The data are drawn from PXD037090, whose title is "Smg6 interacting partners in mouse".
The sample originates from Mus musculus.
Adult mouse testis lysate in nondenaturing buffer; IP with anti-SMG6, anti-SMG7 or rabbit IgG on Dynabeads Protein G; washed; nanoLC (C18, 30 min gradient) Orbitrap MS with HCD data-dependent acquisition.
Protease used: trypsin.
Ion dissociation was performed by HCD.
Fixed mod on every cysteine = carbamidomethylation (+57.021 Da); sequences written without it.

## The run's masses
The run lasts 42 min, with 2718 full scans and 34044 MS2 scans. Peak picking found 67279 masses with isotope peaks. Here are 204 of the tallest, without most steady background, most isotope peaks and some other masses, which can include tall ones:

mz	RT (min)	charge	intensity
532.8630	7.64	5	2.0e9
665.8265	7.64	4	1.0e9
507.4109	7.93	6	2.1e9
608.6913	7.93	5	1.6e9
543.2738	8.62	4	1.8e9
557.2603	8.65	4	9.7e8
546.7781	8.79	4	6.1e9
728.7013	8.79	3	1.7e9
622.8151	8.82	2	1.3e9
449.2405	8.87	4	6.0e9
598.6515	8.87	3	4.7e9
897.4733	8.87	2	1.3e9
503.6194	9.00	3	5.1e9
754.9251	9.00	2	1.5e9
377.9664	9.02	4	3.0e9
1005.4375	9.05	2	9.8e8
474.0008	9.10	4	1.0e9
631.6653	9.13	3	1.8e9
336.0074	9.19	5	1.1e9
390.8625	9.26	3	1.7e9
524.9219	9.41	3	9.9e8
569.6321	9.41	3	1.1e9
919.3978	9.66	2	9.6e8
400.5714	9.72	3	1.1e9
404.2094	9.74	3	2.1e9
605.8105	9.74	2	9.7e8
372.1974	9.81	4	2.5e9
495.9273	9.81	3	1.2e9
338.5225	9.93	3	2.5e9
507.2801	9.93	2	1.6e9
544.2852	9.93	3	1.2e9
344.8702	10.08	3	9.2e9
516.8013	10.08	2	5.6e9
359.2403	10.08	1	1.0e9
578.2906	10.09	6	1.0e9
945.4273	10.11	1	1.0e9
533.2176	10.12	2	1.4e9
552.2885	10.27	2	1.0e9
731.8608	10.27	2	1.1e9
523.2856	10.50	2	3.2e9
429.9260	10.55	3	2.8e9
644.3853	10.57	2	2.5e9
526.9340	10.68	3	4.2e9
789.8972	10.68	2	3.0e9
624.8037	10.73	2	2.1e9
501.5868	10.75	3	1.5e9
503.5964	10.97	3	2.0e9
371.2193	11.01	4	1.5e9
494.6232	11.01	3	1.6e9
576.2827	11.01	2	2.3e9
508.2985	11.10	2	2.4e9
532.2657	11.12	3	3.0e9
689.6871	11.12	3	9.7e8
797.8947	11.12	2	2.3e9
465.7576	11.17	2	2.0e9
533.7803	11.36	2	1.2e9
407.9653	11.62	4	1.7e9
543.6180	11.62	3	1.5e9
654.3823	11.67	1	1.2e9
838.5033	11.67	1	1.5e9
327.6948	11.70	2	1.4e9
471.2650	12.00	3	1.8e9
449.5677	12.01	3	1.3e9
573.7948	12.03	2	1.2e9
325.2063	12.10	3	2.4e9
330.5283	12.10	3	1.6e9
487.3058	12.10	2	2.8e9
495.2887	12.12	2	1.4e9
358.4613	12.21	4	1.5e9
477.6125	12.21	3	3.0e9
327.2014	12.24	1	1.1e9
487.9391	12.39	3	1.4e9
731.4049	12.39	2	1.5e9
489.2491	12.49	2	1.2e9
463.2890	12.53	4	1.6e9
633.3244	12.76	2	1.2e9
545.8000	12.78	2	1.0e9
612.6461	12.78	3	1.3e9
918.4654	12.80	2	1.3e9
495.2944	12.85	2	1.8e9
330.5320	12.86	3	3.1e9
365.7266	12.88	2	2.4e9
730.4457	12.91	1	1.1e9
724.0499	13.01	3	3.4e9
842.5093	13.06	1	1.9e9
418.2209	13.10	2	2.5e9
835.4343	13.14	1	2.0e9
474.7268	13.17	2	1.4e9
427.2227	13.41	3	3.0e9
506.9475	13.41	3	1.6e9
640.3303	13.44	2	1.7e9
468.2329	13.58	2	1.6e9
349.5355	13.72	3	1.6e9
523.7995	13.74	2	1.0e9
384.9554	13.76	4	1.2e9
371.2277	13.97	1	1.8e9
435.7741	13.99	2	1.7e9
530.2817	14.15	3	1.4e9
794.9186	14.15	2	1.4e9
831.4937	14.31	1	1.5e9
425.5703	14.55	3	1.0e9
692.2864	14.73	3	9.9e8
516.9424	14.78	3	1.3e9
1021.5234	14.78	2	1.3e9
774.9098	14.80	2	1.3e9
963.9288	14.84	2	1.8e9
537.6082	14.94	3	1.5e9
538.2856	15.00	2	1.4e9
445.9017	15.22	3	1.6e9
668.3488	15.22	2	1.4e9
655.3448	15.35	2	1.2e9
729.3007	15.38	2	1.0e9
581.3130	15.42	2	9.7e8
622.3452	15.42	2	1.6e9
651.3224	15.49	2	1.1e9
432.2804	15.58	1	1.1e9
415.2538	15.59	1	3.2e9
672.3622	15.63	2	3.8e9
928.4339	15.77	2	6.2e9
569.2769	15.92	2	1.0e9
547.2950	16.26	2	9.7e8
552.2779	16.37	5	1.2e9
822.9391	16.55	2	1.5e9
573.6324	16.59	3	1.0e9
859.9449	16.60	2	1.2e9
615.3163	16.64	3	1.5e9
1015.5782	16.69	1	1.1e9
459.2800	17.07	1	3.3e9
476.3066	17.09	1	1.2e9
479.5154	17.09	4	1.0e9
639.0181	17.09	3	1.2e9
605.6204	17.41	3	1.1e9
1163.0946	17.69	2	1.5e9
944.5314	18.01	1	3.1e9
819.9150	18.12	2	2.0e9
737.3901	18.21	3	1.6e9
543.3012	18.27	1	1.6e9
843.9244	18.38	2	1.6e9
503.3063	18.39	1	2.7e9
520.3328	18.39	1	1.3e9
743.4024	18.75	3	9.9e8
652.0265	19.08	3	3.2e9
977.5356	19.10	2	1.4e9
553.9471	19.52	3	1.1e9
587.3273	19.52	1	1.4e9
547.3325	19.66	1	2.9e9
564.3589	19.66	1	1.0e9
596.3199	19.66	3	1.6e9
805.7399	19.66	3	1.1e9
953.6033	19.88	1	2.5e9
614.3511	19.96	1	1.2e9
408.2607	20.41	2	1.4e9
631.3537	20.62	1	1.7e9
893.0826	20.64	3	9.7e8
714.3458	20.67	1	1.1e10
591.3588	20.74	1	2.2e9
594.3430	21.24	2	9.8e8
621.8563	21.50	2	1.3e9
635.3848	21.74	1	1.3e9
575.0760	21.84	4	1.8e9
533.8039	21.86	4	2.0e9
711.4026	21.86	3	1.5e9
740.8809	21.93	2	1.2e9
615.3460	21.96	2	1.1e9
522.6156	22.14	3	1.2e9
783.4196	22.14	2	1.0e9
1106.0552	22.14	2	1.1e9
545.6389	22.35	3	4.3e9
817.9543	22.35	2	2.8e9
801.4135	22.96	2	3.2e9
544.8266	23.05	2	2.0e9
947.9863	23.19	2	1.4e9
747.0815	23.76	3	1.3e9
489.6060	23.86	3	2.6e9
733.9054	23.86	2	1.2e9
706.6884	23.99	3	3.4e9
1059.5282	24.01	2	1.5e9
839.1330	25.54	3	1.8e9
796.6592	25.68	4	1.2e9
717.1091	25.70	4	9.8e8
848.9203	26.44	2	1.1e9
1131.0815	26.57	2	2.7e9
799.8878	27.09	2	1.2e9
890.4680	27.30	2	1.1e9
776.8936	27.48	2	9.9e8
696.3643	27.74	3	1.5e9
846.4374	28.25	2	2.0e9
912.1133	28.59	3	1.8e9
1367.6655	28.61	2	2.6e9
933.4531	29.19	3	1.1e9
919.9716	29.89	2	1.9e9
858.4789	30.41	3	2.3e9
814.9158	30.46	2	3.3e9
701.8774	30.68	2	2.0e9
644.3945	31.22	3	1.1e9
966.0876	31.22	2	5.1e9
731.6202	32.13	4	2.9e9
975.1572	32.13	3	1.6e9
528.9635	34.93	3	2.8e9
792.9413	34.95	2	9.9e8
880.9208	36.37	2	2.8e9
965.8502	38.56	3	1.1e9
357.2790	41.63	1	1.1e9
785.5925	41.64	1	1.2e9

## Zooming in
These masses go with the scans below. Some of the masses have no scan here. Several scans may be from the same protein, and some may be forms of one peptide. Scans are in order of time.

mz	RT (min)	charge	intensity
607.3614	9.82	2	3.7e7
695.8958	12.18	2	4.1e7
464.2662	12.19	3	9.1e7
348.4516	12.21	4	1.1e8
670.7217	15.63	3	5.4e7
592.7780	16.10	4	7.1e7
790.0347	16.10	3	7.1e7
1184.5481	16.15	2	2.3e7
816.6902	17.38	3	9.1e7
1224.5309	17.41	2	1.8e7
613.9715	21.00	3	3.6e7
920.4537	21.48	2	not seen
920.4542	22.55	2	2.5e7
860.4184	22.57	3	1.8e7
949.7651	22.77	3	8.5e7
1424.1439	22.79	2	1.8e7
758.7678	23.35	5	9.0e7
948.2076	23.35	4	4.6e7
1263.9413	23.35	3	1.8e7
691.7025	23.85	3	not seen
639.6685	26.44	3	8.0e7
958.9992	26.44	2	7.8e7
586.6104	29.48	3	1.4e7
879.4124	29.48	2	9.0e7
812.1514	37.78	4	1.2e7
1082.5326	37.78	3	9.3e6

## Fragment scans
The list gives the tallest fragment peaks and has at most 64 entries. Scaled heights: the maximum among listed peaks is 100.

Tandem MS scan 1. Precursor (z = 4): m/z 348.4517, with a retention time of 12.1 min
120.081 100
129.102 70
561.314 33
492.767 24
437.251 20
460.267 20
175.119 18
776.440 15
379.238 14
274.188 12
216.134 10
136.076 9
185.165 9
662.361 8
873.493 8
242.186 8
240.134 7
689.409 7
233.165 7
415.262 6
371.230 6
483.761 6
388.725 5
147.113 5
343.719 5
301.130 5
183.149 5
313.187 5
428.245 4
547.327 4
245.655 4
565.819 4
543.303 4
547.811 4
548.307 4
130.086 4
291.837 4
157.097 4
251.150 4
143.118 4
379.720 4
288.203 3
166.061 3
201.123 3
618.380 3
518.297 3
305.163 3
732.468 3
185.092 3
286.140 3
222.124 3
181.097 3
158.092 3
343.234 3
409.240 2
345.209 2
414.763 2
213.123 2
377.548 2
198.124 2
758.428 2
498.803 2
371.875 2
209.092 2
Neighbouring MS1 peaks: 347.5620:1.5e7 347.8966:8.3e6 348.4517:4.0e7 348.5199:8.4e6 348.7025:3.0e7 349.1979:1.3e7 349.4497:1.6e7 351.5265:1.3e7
Best candidate: FLKEPSKTWVR (0.99)
Source protein: Protein maelstrom homolog (Mael, Q8BVN9)
Ion assignments:
- 120.081: immonium F
- 157.097: int(PS-CO)
- 158.092: y1-NH3
- 175.119: y1
- 185.092: int(PS)
- 198.124: int(SK-H2O)
- 216.134: int(SK)
- 222.124: y3-NH3++
- 233.165: a2
- 242.186: int(LK)
- 274.188: y2
- 291.837: y7+++
- 313.187: int(PSK)
- 345.209: y5++
- 371.230: int(LKE)
- 377.548: y9+++
- 379.720: y6-H2O++
- 388.725: y6++
- 428.245: y7-H2O++
- 437.251: y7++
- 460.267: y3
- 492.767: y8-H2O++
- 518.297: b4
- 543.303: y4-H2O
- 561.314: y4
- 565.819: y9++
- 689.409: y5
- 758.428: y6-H2O
- 776.440: y6
- 873.493: y7

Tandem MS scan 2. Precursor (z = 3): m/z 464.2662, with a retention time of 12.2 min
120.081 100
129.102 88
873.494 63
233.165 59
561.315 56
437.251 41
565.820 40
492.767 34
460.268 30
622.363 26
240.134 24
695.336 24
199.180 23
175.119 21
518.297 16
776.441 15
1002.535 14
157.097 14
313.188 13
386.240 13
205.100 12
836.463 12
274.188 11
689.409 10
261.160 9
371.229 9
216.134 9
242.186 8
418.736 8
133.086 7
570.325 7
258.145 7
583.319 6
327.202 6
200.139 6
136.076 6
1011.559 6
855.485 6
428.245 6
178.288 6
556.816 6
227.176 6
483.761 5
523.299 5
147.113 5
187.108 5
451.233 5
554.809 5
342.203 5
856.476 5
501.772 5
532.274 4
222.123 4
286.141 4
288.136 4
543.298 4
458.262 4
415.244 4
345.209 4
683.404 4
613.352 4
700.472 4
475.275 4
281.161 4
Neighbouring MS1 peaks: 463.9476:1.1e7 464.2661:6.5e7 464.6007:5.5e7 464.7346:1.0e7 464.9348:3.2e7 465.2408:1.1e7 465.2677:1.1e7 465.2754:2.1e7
Same neutral mass as scan 1, at another charge and at about the same time. The peaks in common include that scan's y3, y4, y5, y5++, y6, y7, y7++ and y9++.
Best candidate: FLKEPSKTWVR (0.99)
Source protein: Protein maelstrom homolog (Mael, Q8BVN9)
Ion assignments:
- 120.081: immonium F
- 175.119: y1
- 216.134: int(SK)
- 222.123: y3-NH3++
- 233.165: a2
- 240.134: int(KE-H2O)
- 242.186: int(LK)
- 258.145: int(KE)
- 261.160: b2
- 274.188: y2
- 281.161: y4++
- 288.136: int(TW)
- 313.188: int(PSK)
- 345.209: y5++
- 371.229: int(LKE)
- 415.244: y10+++
- 428.245: y7-H2O++
- 437.251: y7++
- 458.262: p-H2O+++
- 460.268: y3
- 492.767: y8-H2O++
- 501.772: y8++
- 518.297: b4
- 556.816: y9-H2O++
- 561.315: y4
- 565.820: y9++
- 613.352: y10-H2O++
- 622.363: y10++
- 689.409: y5
- 776.441: y6
- 855.485: y7-H2O
- 856.476: y7-NH3
- 873.494: y7
- 1002.535: y8

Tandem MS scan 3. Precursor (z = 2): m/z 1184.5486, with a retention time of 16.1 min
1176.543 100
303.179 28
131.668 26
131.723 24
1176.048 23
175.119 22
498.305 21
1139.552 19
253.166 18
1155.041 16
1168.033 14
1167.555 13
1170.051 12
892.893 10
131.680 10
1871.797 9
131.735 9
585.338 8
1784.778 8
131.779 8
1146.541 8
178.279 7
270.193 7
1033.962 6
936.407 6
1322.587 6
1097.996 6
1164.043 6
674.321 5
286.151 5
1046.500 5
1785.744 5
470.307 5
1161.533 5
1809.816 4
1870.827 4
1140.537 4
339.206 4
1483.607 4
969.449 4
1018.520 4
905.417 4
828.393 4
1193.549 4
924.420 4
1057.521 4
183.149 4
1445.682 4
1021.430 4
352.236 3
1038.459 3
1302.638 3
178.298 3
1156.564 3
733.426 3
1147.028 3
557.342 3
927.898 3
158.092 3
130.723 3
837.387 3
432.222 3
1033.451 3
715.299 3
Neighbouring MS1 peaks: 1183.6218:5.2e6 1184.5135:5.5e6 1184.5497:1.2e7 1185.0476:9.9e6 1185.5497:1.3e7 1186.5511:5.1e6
Best candidate: LRVESPGFCHFNSYNQEQR (0.99)
Source protein: Protein maelstrom homolog (Mael, Q8BVN9)
Ion assignments:
- 158.092: y1-NH3
- 175.119: y1
- 253.166: b2-NH3
- 270.193: b2
- 286.151: y2-NH3
- 303.179: y2
- 352.236: b3-NH3
- 432.222: y3
- 470.307: a4
- 498.305: b4
- 557.342: a5
- 585.338: b5
- 674.321: y5
- 837.387: y6
- 924.420: y7
- 1018.520: a9
- 1021.430: y8-NH3
- 1038.459: y8
- 1046.500: b9
- 1176.048: p-NH3++
- 1322.587: y10

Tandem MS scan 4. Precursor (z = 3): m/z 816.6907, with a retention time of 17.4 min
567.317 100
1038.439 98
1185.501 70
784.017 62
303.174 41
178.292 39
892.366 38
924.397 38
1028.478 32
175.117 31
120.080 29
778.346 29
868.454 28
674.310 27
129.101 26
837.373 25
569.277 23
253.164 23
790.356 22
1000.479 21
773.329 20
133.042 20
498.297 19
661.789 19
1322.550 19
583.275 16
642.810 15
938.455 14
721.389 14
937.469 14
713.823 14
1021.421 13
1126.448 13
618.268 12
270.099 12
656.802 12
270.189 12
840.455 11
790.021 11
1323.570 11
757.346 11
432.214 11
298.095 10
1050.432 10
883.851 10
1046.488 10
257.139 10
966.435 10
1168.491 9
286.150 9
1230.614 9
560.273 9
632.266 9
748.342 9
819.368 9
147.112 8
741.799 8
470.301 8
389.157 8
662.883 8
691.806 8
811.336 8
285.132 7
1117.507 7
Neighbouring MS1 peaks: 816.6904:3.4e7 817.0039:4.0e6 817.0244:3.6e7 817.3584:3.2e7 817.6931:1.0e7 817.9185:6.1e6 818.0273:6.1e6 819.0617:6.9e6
Relative to scan 3, the neutral mass is about 79.97 Da heavier. Recurring here: that scan's b2, b4, y1, y2, y3, y5, y6 and y8. Shifted by that mass: scan 3's b9 to 1126.448.
Best candidate: LRVES(+79.97)PGFCHFNSYNQEQR (0.99)
Source protein: Protein maelstrom homolog (Mael, Q8BVN9)
Ion assignments:
- 120.080: immonium F
- 133.042: immonium C(cam)
- 175.117: y1
- 253.164: b2-NH3
- 257.139: int(HF-CO)
- 270.099: int(CH-CO)
- 270.189: b2
- 285.132: int(HF)
- 286.150: y2-NH3
- 298.095: int(CH)
- 303.174: y2
- 432.214: y3
- 470.301: a4
- 498.297: b4
- 560.273: y4
- 567.317: b5-H3PO4
- 583.275: b10-H3PO4++
- 632.266: b10++
- 656.802: b11-H3PO4++
- 661.789: y10++
- 674.310: y5
- 713.823: b12-H3PO4++
- 721.389: b7-H3PO4
- 741.799: y11++
- 757.346: b13-H3PO4++
- 784.017: p-H3PO4+++
- 819.368: b7
- 837.373: y6
- 868.454: b8-H3PO4
- 883.851: y14-NH3++
- 892.366: y14++
- 924.397: y7
- 966.435: b8
- 1021.421: y8-NH3
- 1028.478: b9-H3PO4
- 1038.439: y8
- 1126.448: b9
- 1168.491: y9-NH3
- 1185.501: y9

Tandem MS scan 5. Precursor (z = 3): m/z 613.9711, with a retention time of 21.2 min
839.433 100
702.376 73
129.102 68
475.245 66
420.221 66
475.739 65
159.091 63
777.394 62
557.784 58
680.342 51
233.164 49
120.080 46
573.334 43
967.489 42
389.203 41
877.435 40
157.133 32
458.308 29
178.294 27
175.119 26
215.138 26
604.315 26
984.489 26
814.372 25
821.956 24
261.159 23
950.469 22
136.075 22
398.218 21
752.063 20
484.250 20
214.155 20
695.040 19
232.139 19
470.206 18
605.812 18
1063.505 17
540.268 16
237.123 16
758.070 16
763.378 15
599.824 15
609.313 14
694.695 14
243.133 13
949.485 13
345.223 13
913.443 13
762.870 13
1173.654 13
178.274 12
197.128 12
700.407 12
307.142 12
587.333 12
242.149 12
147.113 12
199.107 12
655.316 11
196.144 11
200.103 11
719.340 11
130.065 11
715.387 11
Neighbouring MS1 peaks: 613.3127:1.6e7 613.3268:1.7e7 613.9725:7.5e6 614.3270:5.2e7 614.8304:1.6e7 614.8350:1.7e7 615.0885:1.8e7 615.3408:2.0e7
Best candidate: FIHPNPGNWPPIYCK (0.99)
Source protein: Protein maelstrom homolog (Mael, Q8BVN9)
Ion assignments:
- 120.080: immonium F
- 129.102: y1-H2O
- 136.075: immonium Y
- 147.113: y1
- 159.091: immonium W
- 233.164: a2
- 261.159: b2
- 307.142: y2
- 389.203: y6++
- 398.218: b3
- 470.206: y3
- 609.313: b5
- 680.342: y5
- 777.394: y6
- 877.435: b8
- 1063.505: b9

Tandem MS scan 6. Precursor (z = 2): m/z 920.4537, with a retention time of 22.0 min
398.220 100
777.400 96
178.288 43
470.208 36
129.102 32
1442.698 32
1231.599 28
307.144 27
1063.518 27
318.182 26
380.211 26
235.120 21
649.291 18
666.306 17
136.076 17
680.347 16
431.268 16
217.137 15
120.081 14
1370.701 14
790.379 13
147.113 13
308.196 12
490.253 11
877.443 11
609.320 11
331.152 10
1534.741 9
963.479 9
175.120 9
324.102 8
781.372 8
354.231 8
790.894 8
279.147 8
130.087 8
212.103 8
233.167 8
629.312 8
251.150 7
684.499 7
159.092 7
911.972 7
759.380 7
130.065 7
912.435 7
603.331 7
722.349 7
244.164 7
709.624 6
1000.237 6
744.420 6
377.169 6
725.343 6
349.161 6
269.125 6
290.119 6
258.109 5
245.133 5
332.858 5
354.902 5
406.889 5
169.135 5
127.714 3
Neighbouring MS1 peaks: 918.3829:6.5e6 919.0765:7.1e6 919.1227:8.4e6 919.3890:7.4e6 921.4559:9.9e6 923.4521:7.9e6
Same neutral mass as scan 5, at another charge. The peaks in common include that scan's b5, b8, b9, y1, y2, y3, y5 and y6.
Best candidate: FIHPNPGNWPPIYCK (0.99)
Source protein: Protein maelstrom homolog (Mael, Q8BVN9)
Ion assignments:
- 120.081: immonium F
- 129.102: y1-H2O
- 130.087: y1-NH3
- 136.076: immonium Y
- 147.113: y1
- 159.092: immonium W
- 212.103: int(PN)
- 233.167: a2
- 235.120: int(HP)
- 251.150: int(IH)
- 269.125: int(NPG)
- 290.119: y2-NH3
- 307.144: y2
- 308.196: int(PPI)
- 324.102: int(YC)
- 349.161: int(HPN)
- 380.211: b3-H2O
- 398.220: b3
- 470.208: y3
- 609.320: b5
- 629.312: b11++
- 666.306: int(PNPGNW)
- 680.347: y5
- 777.400: y6
- 790.379: y13++
- 877.443: b8
- 963.479: y7
- 1063.518: b9
- 1231.599: y10
- 1370.701: b12
- 1442.698: y12

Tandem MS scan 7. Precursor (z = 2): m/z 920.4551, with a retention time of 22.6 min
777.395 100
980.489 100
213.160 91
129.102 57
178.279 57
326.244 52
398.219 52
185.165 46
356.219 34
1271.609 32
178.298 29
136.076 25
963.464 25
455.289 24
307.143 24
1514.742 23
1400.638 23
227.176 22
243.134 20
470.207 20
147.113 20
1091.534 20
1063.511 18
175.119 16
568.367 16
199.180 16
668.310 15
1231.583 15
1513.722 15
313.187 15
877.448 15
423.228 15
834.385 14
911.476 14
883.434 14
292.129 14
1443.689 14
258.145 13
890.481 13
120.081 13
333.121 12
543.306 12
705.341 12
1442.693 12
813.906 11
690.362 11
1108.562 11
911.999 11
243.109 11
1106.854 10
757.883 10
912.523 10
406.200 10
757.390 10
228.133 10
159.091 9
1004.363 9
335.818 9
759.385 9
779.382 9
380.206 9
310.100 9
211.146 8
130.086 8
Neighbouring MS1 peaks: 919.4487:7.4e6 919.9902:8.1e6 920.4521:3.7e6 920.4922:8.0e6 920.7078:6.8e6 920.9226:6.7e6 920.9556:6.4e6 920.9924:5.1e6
Same precursor as scan 6. The peaks in common include scan 6's b3, b9, y1, y2, y3, y6, y10 and y12.
Best candidate: FIHPNPGNWPPIYCK (0.99)
Source protein: Protein maelstrom homolog (Mael, Q8BVN9)
Ion assignments:
- 120.081: immonium F
- 129.102: y1-H2O
- 130.086: y1-NH3
- 136.076: immonium Y
- 147.113: y1
- 159.091: immonium W
- 307.143: y2
- 380.206: b3-H2O
- 398.219: b3
- 470.207: y3
- 777.395: y6
- 1063.511: b9
- 1231.583: y10
- 1442.693: y12
- 1443.689: y12 isotope

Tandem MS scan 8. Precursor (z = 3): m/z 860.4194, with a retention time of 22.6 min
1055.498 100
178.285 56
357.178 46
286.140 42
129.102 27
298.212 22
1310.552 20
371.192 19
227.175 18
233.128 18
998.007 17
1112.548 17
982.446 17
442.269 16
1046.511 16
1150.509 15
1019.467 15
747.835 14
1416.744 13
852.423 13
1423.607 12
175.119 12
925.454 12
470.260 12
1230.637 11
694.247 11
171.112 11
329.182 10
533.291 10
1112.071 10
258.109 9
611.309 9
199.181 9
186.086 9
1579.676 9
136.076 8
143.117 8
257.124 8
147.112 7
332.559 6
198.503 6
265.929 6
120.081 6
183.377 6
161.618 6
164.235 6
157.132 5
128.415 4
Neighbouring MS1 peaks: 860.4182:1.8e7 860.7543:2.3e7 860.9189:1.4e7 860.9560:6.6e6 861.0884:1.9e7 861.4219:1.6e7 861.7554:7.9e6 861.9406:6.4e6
Best candidate: VADAIPYCSADWALLREDEKEK (0.90)
Source protein: Protein maelstrom homolog (Mael, Q8BVN9)
Ion assignments:
- 129.102: y1-H2O
- 136.076: immonium Y
- 143.117: a2
- 147.112: y1
- 171.112: b2
- 258.109: int(ADA)
- 286.140: b3
- 298.212: int(ALL)
- 329.182: a4
- 357.178: b4
- 371.192: int(ADAI)
- 470.260: b5
- 533.291: y4
- 694.247: int(PYCSAD)
- 1055.498: y17++
- 1416.744: y11

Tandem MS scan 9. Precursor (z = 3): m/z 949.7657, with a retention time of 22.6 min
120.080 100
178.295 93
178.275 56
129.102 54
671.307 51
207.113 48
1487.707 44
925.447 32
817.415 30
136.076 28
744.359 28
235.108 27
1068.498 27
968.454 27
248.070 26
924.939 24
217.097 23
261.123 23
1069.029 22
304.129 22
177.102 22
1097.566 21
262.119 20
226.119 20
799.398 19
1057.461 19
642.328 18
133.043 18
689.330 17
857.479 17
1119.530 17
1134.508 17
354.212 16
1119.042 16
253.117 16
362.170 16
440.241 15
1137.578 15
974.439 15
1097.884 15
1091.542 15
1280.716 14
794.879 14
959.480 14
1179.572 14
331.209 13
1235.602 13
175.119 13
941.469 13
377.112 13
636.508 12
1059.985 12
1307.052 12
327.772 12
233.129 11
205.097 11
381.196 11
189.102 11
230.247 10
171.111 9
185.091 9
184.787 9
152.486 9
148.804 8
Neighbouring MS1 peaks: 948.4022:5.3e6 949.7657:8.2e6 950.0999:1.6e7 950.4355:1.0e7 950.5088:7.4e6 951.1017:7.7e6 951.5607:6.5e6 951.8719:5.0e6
Best candidate: FSSCETSLSPYTPQKDGYKPFSSFS (0.90)
Source protein: Protein maelstrom homolog (Mael, Q8BVN9)
Ion assignments:
- 120.080: immonium F
- 133.043: immonium C(cam)
- 136.076: immonium Y
- 207.113: a2
- 217.097: b2-H2O
- 235.108: b2
- 253.117: y2
- 304.129: b3-H2O
- 354.212: int(PQK)
- 362.170: int(PYT)
- 377.112: int(SCE)
- 671.307: y6
- 744.359: y13++
- 794.879: y14++
- 799.398: y7
- 924.939: y16++
- 925.447: y16++ isotope
- 968.454: y17++
- 1059.985: y19-NH3++
- 1068.498: y19++
- 1119.042: y20++
- 1134.508: y10
- 1487.707: y13

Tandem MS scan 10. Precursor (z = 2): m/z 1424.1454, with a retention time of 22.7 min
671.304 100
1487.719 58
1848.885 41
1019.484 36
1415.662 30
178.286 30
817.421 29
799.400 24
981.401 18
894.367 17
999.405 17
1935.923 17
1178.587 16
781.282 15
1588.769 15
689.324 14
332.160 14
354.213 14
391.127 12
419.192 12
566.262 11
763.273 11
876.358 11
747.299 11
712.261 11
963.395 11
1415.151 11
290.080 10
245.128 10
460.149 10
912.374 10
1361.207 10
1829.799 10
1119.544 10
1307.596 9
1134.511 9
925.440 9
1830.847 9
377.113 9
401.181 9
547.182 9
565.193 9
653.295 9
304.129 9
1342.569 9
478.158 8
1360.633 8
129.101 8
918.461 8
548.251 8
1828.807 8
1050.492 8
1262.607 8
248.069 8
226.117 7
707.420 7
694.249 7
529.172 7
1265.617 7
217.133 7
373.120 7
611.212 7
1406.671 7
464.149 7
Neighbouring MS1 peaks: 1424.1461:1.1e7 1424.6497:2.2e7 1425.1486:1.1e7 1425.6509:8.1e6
The same neutral mass as scan 9, in a different charge state and at about the same time. Shared peaks include scan 9's y6, y7, y10 and y13.
Best candidate: FSSCETSLSPYTPQKDGYKPFSSFS (0.90)
Source protein: Protein maelstrom homolog (Mael, Q8BVN9)
Ion assignments:
- 217.133: int(PF-CO)
- 226.117: int(PQ)
- 245.128: int(PF)
- 248.069: int(SC)
- 290.080: int(CE)
- 304.129: b3-H2O
- 332.160: int(PFS)
- 354.213: int(PQK)
- 373.120: int(CET-H2O)
- 377.113: int(SCE)
- 391.127: int(CET)
- 419.192: int(PFSS)
- 478.158: int(SCET)
- 566.262: int(PFSSF)
- 611.212: b5
- 653.295: y6-H2O
- 671.304: y6
- 689.324: int(PQKDGY)
- 694.249: b6-H2O
- 712.261: b6
- 781.282: b7-H2O
- 799.400: y7
- 894.367: b8-H2O
- 912.374: b8
- 981.401: b9-H2O
- 999.405: b9
- 1019.484: y9
- 1134.511: y10
- 1262.607: y11
- 1342.569: b12-H2O
- 1415.151: p-H2O++
- 1415.662: p-H2O++ isotope
- 1487.719: y13
- 1588.769: y14
- 1828.807: b16
- 1829.799: b16 isotope
- 1848.885: y16
- 1935.923: y17

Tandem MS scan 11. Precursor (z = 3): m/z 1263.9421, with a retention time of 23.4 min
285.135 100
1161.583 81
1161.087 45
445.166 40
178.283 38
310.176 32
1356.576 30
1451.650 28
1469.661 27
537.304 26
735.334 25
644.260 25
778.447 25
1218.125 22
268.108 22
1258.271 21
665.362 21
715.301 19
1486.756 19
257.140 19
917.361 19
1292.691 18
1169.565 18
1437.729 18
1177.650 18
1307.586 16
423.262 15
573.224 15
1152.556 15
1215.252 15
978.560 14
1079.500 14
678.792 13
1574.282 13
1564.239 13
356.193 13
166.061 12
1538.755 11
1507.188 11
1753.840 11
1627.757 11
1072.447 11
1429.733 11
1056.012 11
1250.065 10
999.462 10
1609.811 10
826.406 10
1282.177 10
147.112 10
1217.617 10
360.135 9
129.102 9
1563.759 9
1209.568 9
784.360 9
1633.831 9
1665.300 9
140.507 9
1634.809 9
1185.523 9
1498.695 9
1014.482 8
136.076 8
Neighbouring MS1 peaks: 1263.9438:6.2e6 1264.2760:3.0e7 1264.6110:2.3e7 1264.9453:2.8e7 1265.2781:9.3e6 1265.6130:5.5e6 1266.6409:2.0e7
Best candidate: FHCQAASDSSHKIPISNFEFGHDQATVLQNLYK (0.99)
Source protein: Protein maelstrom homolog (Mael, Q8BVN9)
Ion assignments:
- 129.102: y1-H2O
- 136.076: immonium Y
- 147.112: y1
- 257.140: a2
- 285.135: b2
- 310.176: y2
- 356.193: int(LQN)
- 360.135: int(CQA)
- 423.262: y3
- 445.166: b3
- 537.304: y4
- 573.224: b4
- 644.260: b5
- 665.362: y5
- 678.792: b12++
- 715.301: b6
- 735.334: b13++
- 778.447: y6
- 917.361: b8
- 978.560: y8
- 1014.482: b18++
- 1056.012: y18++
- 1152.556: y20-NH3++
- 1161.087: y20++
- 1161.583: y20++ isotope
- 1177.650: y10
- 1217.617: y21++
- 1218.125: y21++ isotope
- 1258.271: p-NH3+++
- 1292.691: y11
- 1356.576: b12
- 1429.733: y12
- 1451.650: b13-H2O
- 1469.661: b13
- 1486.756: y13
- 1633.831: y14

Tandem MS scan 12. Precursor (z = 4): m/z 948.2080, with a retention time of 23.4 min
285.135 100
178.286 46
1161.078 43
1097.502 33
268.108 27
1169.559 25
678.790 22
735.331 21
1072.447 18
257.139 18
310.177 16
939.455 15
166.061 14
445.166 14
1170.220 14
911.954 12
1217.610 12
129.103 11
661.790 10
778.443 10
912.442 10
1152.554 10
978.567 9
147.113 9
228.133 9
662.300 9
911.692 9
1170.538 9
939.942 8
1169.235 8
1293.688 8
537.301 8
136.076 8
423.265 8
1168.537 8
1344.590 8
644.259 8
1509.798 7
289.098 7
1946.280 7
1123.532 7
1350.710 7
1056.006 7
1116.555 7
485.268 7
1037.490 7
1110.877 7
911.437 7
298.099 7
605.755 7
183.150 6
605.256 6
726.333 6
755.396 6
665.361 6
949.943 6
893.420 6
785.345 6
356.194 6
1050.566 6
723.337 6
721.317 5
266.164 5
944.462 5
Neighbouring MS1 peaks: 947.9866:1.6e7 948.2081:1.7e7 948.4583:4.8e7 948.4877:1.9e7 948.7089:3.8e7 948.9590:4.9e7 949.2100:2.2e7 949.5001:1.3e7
Same neutral mass as scan 11, in a different charge state and at about the same time. The peaks in common include that scan's y3, y4, y5, y6, y8, y18++, y20++ and y21++.
Best candidate: FHCQAASDSSHKIPISNFEFGHDQATVLQNLYK (0.90)
Source protein: Protein maelstrom homolog (Mael, Q8BVN9)
Ion assignments:
- 129.103: y1-H2O
- 136.076: immonium Y
- 147.113: y1
- 228.133: int(NL)
- 257.139: a2
- 285.135: b2
- 289.098: int(CQ)
- 298.099: int(HC)
- 310.177: y2
- 356.194: int(LQN)
- 423.265: y3
- 445.166: b3
- 537.301: y4
- 644.259: b5
- 665.361: y5
- 678.790: b12++
- 726.333: b13-H2O++
- 735.331: b13++
- 778.443: y6
- 911.437: y32++++
- 911.692: y32++++ isotope
- 978.567: y8
- 1056.006: y18++
- 1152.554: y20-NH3++
- 1161.078: y20++
- 1169.235: y31+++
- 1169.559: y31+++ isotope
- 1217.610: y21++

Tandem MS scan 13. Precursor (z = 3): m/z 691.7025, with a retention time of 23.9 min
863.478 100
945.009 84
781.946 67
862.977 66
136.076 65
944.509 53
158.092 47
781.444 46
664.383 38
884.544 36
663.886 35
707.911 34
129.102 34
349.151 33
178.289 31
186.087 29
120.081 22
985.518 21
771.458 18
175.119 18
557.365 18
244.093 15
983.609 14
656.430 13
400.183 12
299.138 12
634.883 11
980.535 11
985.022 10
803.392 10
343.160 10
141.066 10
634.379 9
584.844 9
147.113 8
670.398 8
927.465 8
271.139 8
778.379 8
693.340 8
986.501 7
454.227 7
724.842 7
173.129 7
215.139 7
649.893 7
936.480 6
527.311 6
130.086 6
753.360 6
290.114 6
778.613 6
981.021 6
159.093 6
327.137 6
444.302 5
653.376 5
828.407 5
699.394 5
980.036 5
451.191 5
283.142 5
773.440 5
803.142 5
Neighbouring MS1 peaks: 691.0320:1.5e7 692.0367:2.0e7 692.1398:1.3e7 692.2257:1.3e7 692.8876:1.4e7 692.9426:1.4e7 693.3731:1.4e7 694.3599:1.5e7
Best candidate: NAYYFFVQEKIPELRR (0.99)
Source protein: Protein maelstrom homolog (Mael, Q8BVN9)
Ion assignments:
- 120.081: immonium F
- 136.076: immonium Y
- 158.092: a2
- 175.119: y1
- 186.087: b2
- 349.151: b3
- 444.302: y3
- 584.844: y9++
- 634.379: y10++
- 634.883: y10++ isotope
- 653.376: y5-NH3
- 670.398: y5
- 699.394: y11-NH3++
- 707.911: y11++
- 781.444: y12++
- 781.946: y12++ isotope
- 862.977: y13++
- 863.478: y13++ isotope
- 944.509: y14++
- 945.009: y14++ isotope
- 980.036: y15++
- 980.535: y15++ isotope

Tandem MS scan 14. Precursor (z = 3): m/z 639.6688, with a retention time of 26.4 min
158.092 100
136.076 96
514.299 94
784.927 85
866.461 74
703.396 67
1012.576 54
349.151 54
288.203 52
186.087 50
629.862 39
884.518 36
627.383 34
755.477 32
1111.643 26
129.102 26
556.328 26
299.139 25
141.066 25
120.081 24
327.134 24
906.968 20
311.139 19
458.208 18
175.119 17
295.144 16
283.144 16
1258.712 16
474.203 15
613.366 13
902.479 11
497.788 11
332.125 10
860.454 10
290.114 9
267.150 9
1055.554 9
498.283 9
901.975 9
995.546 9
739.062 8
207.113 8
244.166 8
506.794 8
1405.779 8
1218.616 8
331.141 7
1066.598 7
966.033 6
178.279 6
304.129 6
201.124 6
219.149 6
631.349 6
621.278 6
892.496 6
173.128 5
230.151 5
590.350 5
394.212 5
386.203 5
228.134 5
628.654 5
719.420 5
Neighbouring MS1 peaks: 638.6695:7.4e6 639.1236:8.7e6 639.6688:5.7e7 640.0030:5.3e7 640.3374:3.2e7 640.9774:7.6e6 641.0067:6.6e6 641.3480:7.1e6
Against scan 13, the neutral mass is about 156.10 Da lighter. Recurring here: that scan's b2, b3 and y1. Moved by the same mass, divided by the ion's charge: that scan's y3 to 288.203 (y2 here), y5 to 514.299 (y4 here), y9++ to 506.794 (y8++ here), y10++ to 556.328 (y9++ here), y11++ to 629.862 (y10++ here).
Best candidate: NAYYFFVQEKIPELR (0.99)
Source protein: Protein maelstrom homolog (Mael, Q8BVN9)
Ion assignments:
- 120.081: immonium F
- 136.076: immonium Y
- 158.092: a2
- 175.119: y1
- 186.087: b2
- 228.134: int(VQ)
- 267.150: int(FF-CO)
- 283.144: int(YF-CO)
- 288.203: y2
- 295.144: int(FF)
- 299.139: int(YY-CO)
- 311.139: int(YF)
- 327.134: int(YY)
- 331.141: b3-H2O
- 332.125: b3-NH3
- 349.151: b3
- 386.203: int(QEK)
- 394.212: int(FFV)
- 458.208: int(YFF)
- 474.203: int(YYF)
- 497.788: y8-H2O++
- 498.283: y8-NH3++
- 506.794: y8++
- 514.299: y4
- 556.328: y9++
- 627.383: y5
- 629.862: y10++
- 703.396: y11++
- 755.477: y6
- 784.927: y12++
- 866.461: y13++
- 884.518: y7
- 901.975: y14++
- 902.479: y14++ isotope
- 995.546: y8-NH3
- 1012.576: y8
- 1111.643: y9
- 1258.712: y10
- 1405.779: y11

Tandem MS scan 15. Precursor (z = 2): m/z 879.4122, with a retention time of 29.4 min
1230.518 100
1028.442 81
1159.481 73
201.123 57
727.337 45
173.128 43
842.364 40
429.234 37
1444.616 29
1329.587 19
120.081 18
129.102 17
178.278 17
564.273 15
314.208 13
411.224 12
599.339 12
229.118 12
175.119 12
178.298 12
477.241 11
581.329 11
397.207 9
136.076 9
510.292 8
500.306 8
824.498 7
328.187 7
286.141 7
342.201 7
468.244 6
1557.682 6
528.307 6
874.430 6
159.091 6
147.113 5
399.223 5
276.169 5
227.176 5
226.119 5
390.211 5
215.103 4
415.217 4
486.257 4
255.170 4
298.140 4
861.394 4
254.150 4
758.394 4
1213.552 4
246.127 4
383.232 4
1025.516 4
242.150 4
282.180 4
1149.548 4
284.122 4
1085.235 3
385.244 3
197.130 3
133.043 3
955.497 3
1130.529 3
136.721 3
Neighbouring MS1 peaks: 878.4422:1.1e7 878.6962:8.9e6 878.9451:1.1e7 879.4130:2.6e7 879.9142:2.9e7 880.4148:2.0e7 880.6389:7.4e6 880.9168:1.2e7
Best candidate: SLLDVAMWDYSSNTR (0.99)
Source protein: Protein maelstrom homolog (Mael, Q8BVN9)
Ion assignments:
- 136.076: immonium Y
- 159.091: immonium W
- 173.128: a2
- 175.119: y1
- 201.123: b2
- 215.103: int(DV)
- 227.176: int(LL)
- 229.118: int(LD)
- 276.169: y2
- 286.141: int(DVA)
- 314.208: b3
- 328.187: int(LDV)
- 342.201: int(LLD)
- 390.211: y3
- 399.223: int(LDVA)
- 411.224: b4-H2O
- 429.234: b4
- 477.241: y4
- 500.306: a5
- 510.292: b5-H2O
- 528.307: b5
- 564.273: y5
- 581.329: b6-H2O
- 599.339: b6
- 727.337: y6
- 842.364: y7
- 1028.442: y8
- 1159.481: y9
- 1230.518: y10
- 1329.587: y11
- 1444.616: y12

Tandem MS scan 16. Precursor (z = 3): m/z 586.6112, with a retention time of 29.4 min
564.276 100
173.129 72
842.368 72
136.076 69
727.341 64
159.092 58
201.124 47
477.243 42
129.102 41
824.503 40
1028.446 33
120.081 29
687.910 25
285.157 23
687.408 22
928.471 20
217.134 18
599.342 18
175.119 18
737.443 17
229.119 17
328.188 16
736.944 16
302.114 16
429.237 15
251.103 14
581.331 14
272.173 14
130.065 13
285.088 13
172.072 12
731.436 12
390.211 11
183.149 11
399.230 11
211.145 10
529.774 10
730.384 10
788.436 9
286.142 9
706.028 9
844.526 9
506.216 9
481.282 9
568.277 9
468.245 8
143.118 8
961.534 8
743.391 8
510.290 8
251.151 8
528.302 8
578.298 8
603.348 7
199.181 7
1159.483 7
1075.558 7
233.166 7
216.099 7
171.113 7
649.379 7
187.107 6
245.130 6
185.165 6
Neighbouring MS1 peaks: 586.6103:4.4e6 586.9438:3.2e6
Same neutral mass as scan 15, in a different charge state and at about the same time. Recurring here: that scan's y1, y3, y4, y5, y6, y7, y8 and y9.
Best candidate: SLLDVAMWDYSSNTR (0.99)
Source protein: Protein maelstrom homolog (Mael, Q8BVN9)
Ion assignments:
- 136.076: immonium Y
- 143.118: int(VA-CO)
- 159.092: immonium W
- 171.113: int(VA)
- 173.129: a2
- 175.119: y1
- 201.124: b2
- 216.099: int(NT)
- 229.119: int(LD)
- 251.103: int(YS)
- 286.142: int(DVA)
- 302.114: int(WD)
- 328.188: int(LDV)
- 390.211: y3
- 429.237: b4
- 477.243: y4
- 506.216: y8-NH3++
- 510.290: b5-H2O
- 528.302: b5
- 564.276: y5
- 581.331: b6-H2O
- 599.342: b6
- 727.341: y6
- 730.384: b7
- 842.368: y7
- 1028.446: y8
- 1159.483: y9

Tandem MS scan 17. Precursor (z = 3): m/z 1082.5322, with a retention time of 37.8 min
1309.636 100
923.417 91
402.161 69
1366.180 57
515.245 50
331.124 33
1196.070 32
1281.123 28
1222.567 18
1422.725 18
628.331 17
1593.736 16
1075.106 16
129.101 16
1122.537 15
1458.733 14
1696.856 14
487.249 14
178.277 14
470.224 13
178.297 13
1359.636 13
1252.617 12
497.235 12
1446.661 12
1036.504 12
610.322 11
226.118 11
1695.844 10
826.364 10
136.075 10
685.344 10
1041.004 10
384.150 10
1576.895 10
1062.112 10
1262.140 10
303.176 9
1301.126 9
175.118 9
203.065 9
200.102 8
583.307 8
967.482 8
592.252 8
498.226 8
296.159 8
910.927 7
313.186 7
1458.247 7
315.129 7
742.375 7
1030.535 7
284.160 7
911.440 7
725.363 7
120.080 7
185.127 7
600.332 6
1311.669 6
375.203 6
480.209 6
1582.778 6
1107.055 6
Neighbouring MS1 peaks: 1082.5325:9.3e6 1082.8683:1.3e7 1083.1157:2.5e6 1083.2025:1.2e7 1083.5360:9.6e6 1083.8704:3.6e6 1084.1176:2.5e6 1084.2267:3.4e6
Best candidate: SDQALLGGIFYFLNIFSHGELPPHCEQR (0.99)
Source protein: Protein maelstrom homolog (Mael, Q8BVN9)
Ion assignments:
- 120.080: immonium F
- 136.075: immonium Y
- 175.118: y1
- 185.127: int(AL)
- 200.102: int(QA)
- 203.065: b2
- 303.176: y2
- 313.186: int(QAL)
- 315.129: int(DQA)
- 331.124: b3
- 375.203: int(FLN)
- 384.150: b4-H2O
- 402.161: b4
- 487.249: a5
- 497.235: b5-H2O
- 498.226: b5-NH3
- 515.245: b5
- 592.252: y4
- 600.332: a6
- 610.322: b6-H2O
- 628.331: b6
- 685.344: b7
- 742.375: b8
- 826.364: y6
- 910.927: y15++
- 923.417: y7
- 967.482: y16++
- 1036.504: y8
- 1041.004: y17++
- 1122.537: y18++
- 1196.070: y19++
- 1222.567: y10
- 1252.617: y20++
- 1281.123: y21++
- 1301.126: y22-NH3++
- 1309.636: y22++
- 1359.636: y11
- 1366.180: y23++
- 1422.725: y24++
- 1446.661: y12
- 1458.247: y25++
- 1593.736: y13

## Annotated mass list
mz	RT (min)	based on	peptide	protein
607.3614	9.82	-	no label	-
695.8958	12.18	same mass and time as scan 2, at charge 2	FLKEPSKTWVR	Mael
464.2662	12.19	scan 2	FLKEPSKTWVR	Mael
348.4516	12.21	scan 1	FLKEPSKTWVR	Mael
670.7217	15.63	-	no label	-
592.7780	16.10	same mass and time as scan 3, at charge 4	LRVESPGFCHFNSYNQEQR	Mael
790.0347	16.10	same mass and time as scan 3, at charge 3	LRVESPGFCHFNSYNQEQR	Mael
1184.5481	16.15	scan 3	LRVESPGFCHFNSYNQEQR	Mael
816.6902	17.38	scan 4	LRVES(+79.97)PGFCHFNSYNQEQR	Mael
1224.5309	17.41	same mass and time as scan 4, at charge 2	LRVES(+79.97)PGFCHFNSYNQEQR	Mael
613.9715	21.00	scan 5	FIHPNPGNWPPIYCK	Mael
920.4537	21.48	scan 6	FIHPNPGNWPPIYCK	Mael
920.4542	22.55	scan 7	FIHPNPGNWPPIYCK	Mael
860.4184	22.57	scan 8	VADAIPYCSADWALLREDEKEK	Mael
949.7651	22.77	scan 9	FSSCETSLSPYTPQKDGYKPFSSFS	Mael
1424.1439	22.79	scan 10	FSSCETSLSPYTPQKDGYKPFSSFS	Mael
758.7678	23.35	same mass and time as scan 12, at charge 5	FHCQAASDSSHKIPISNFEFGHDQATVLQNLYK	Mael
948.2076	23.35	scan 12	FHCQAASDSSHKIPISNFEFGHDQATVLQNLYK	Mael
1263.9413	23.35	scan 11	FHCQAASDSSHKIPISNFEFGHDQATVLQNLYK	Mael
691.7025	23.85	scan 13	NAYYFFVQEKIPELRR	Mael
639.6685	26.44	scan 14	NAYYFFVQEKIPELR	Mael
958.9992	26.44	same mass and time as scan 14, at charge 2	NAYYFFVQEKIPELR	Mael
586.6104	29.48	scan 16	SLLDVAMWDYSSNTR	Mael
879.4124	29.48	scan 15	SLLDVAMWDYSSNTR	Mael
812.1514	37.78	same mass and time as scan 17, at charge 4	SDQALLGGIFYFLNIFSHGELPPHCEQR	Mael
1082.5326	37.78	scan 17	SDQALLGGIFYFLNIFSHGELPPHCEQR	Mael

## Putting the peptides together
- Scans 1, 2, 3, 4, 5, 6, 7, 8, 9, 10, 11, 12, 13, 14, 15, 16 and 17: 10 peptides of Protein maelstrom homolog (Mael, Q8BVN9). These scans cover residues 9-24, 32-53, 106-133, 169-216, 257-282, 349-367 and 410-434 of its 434 residues.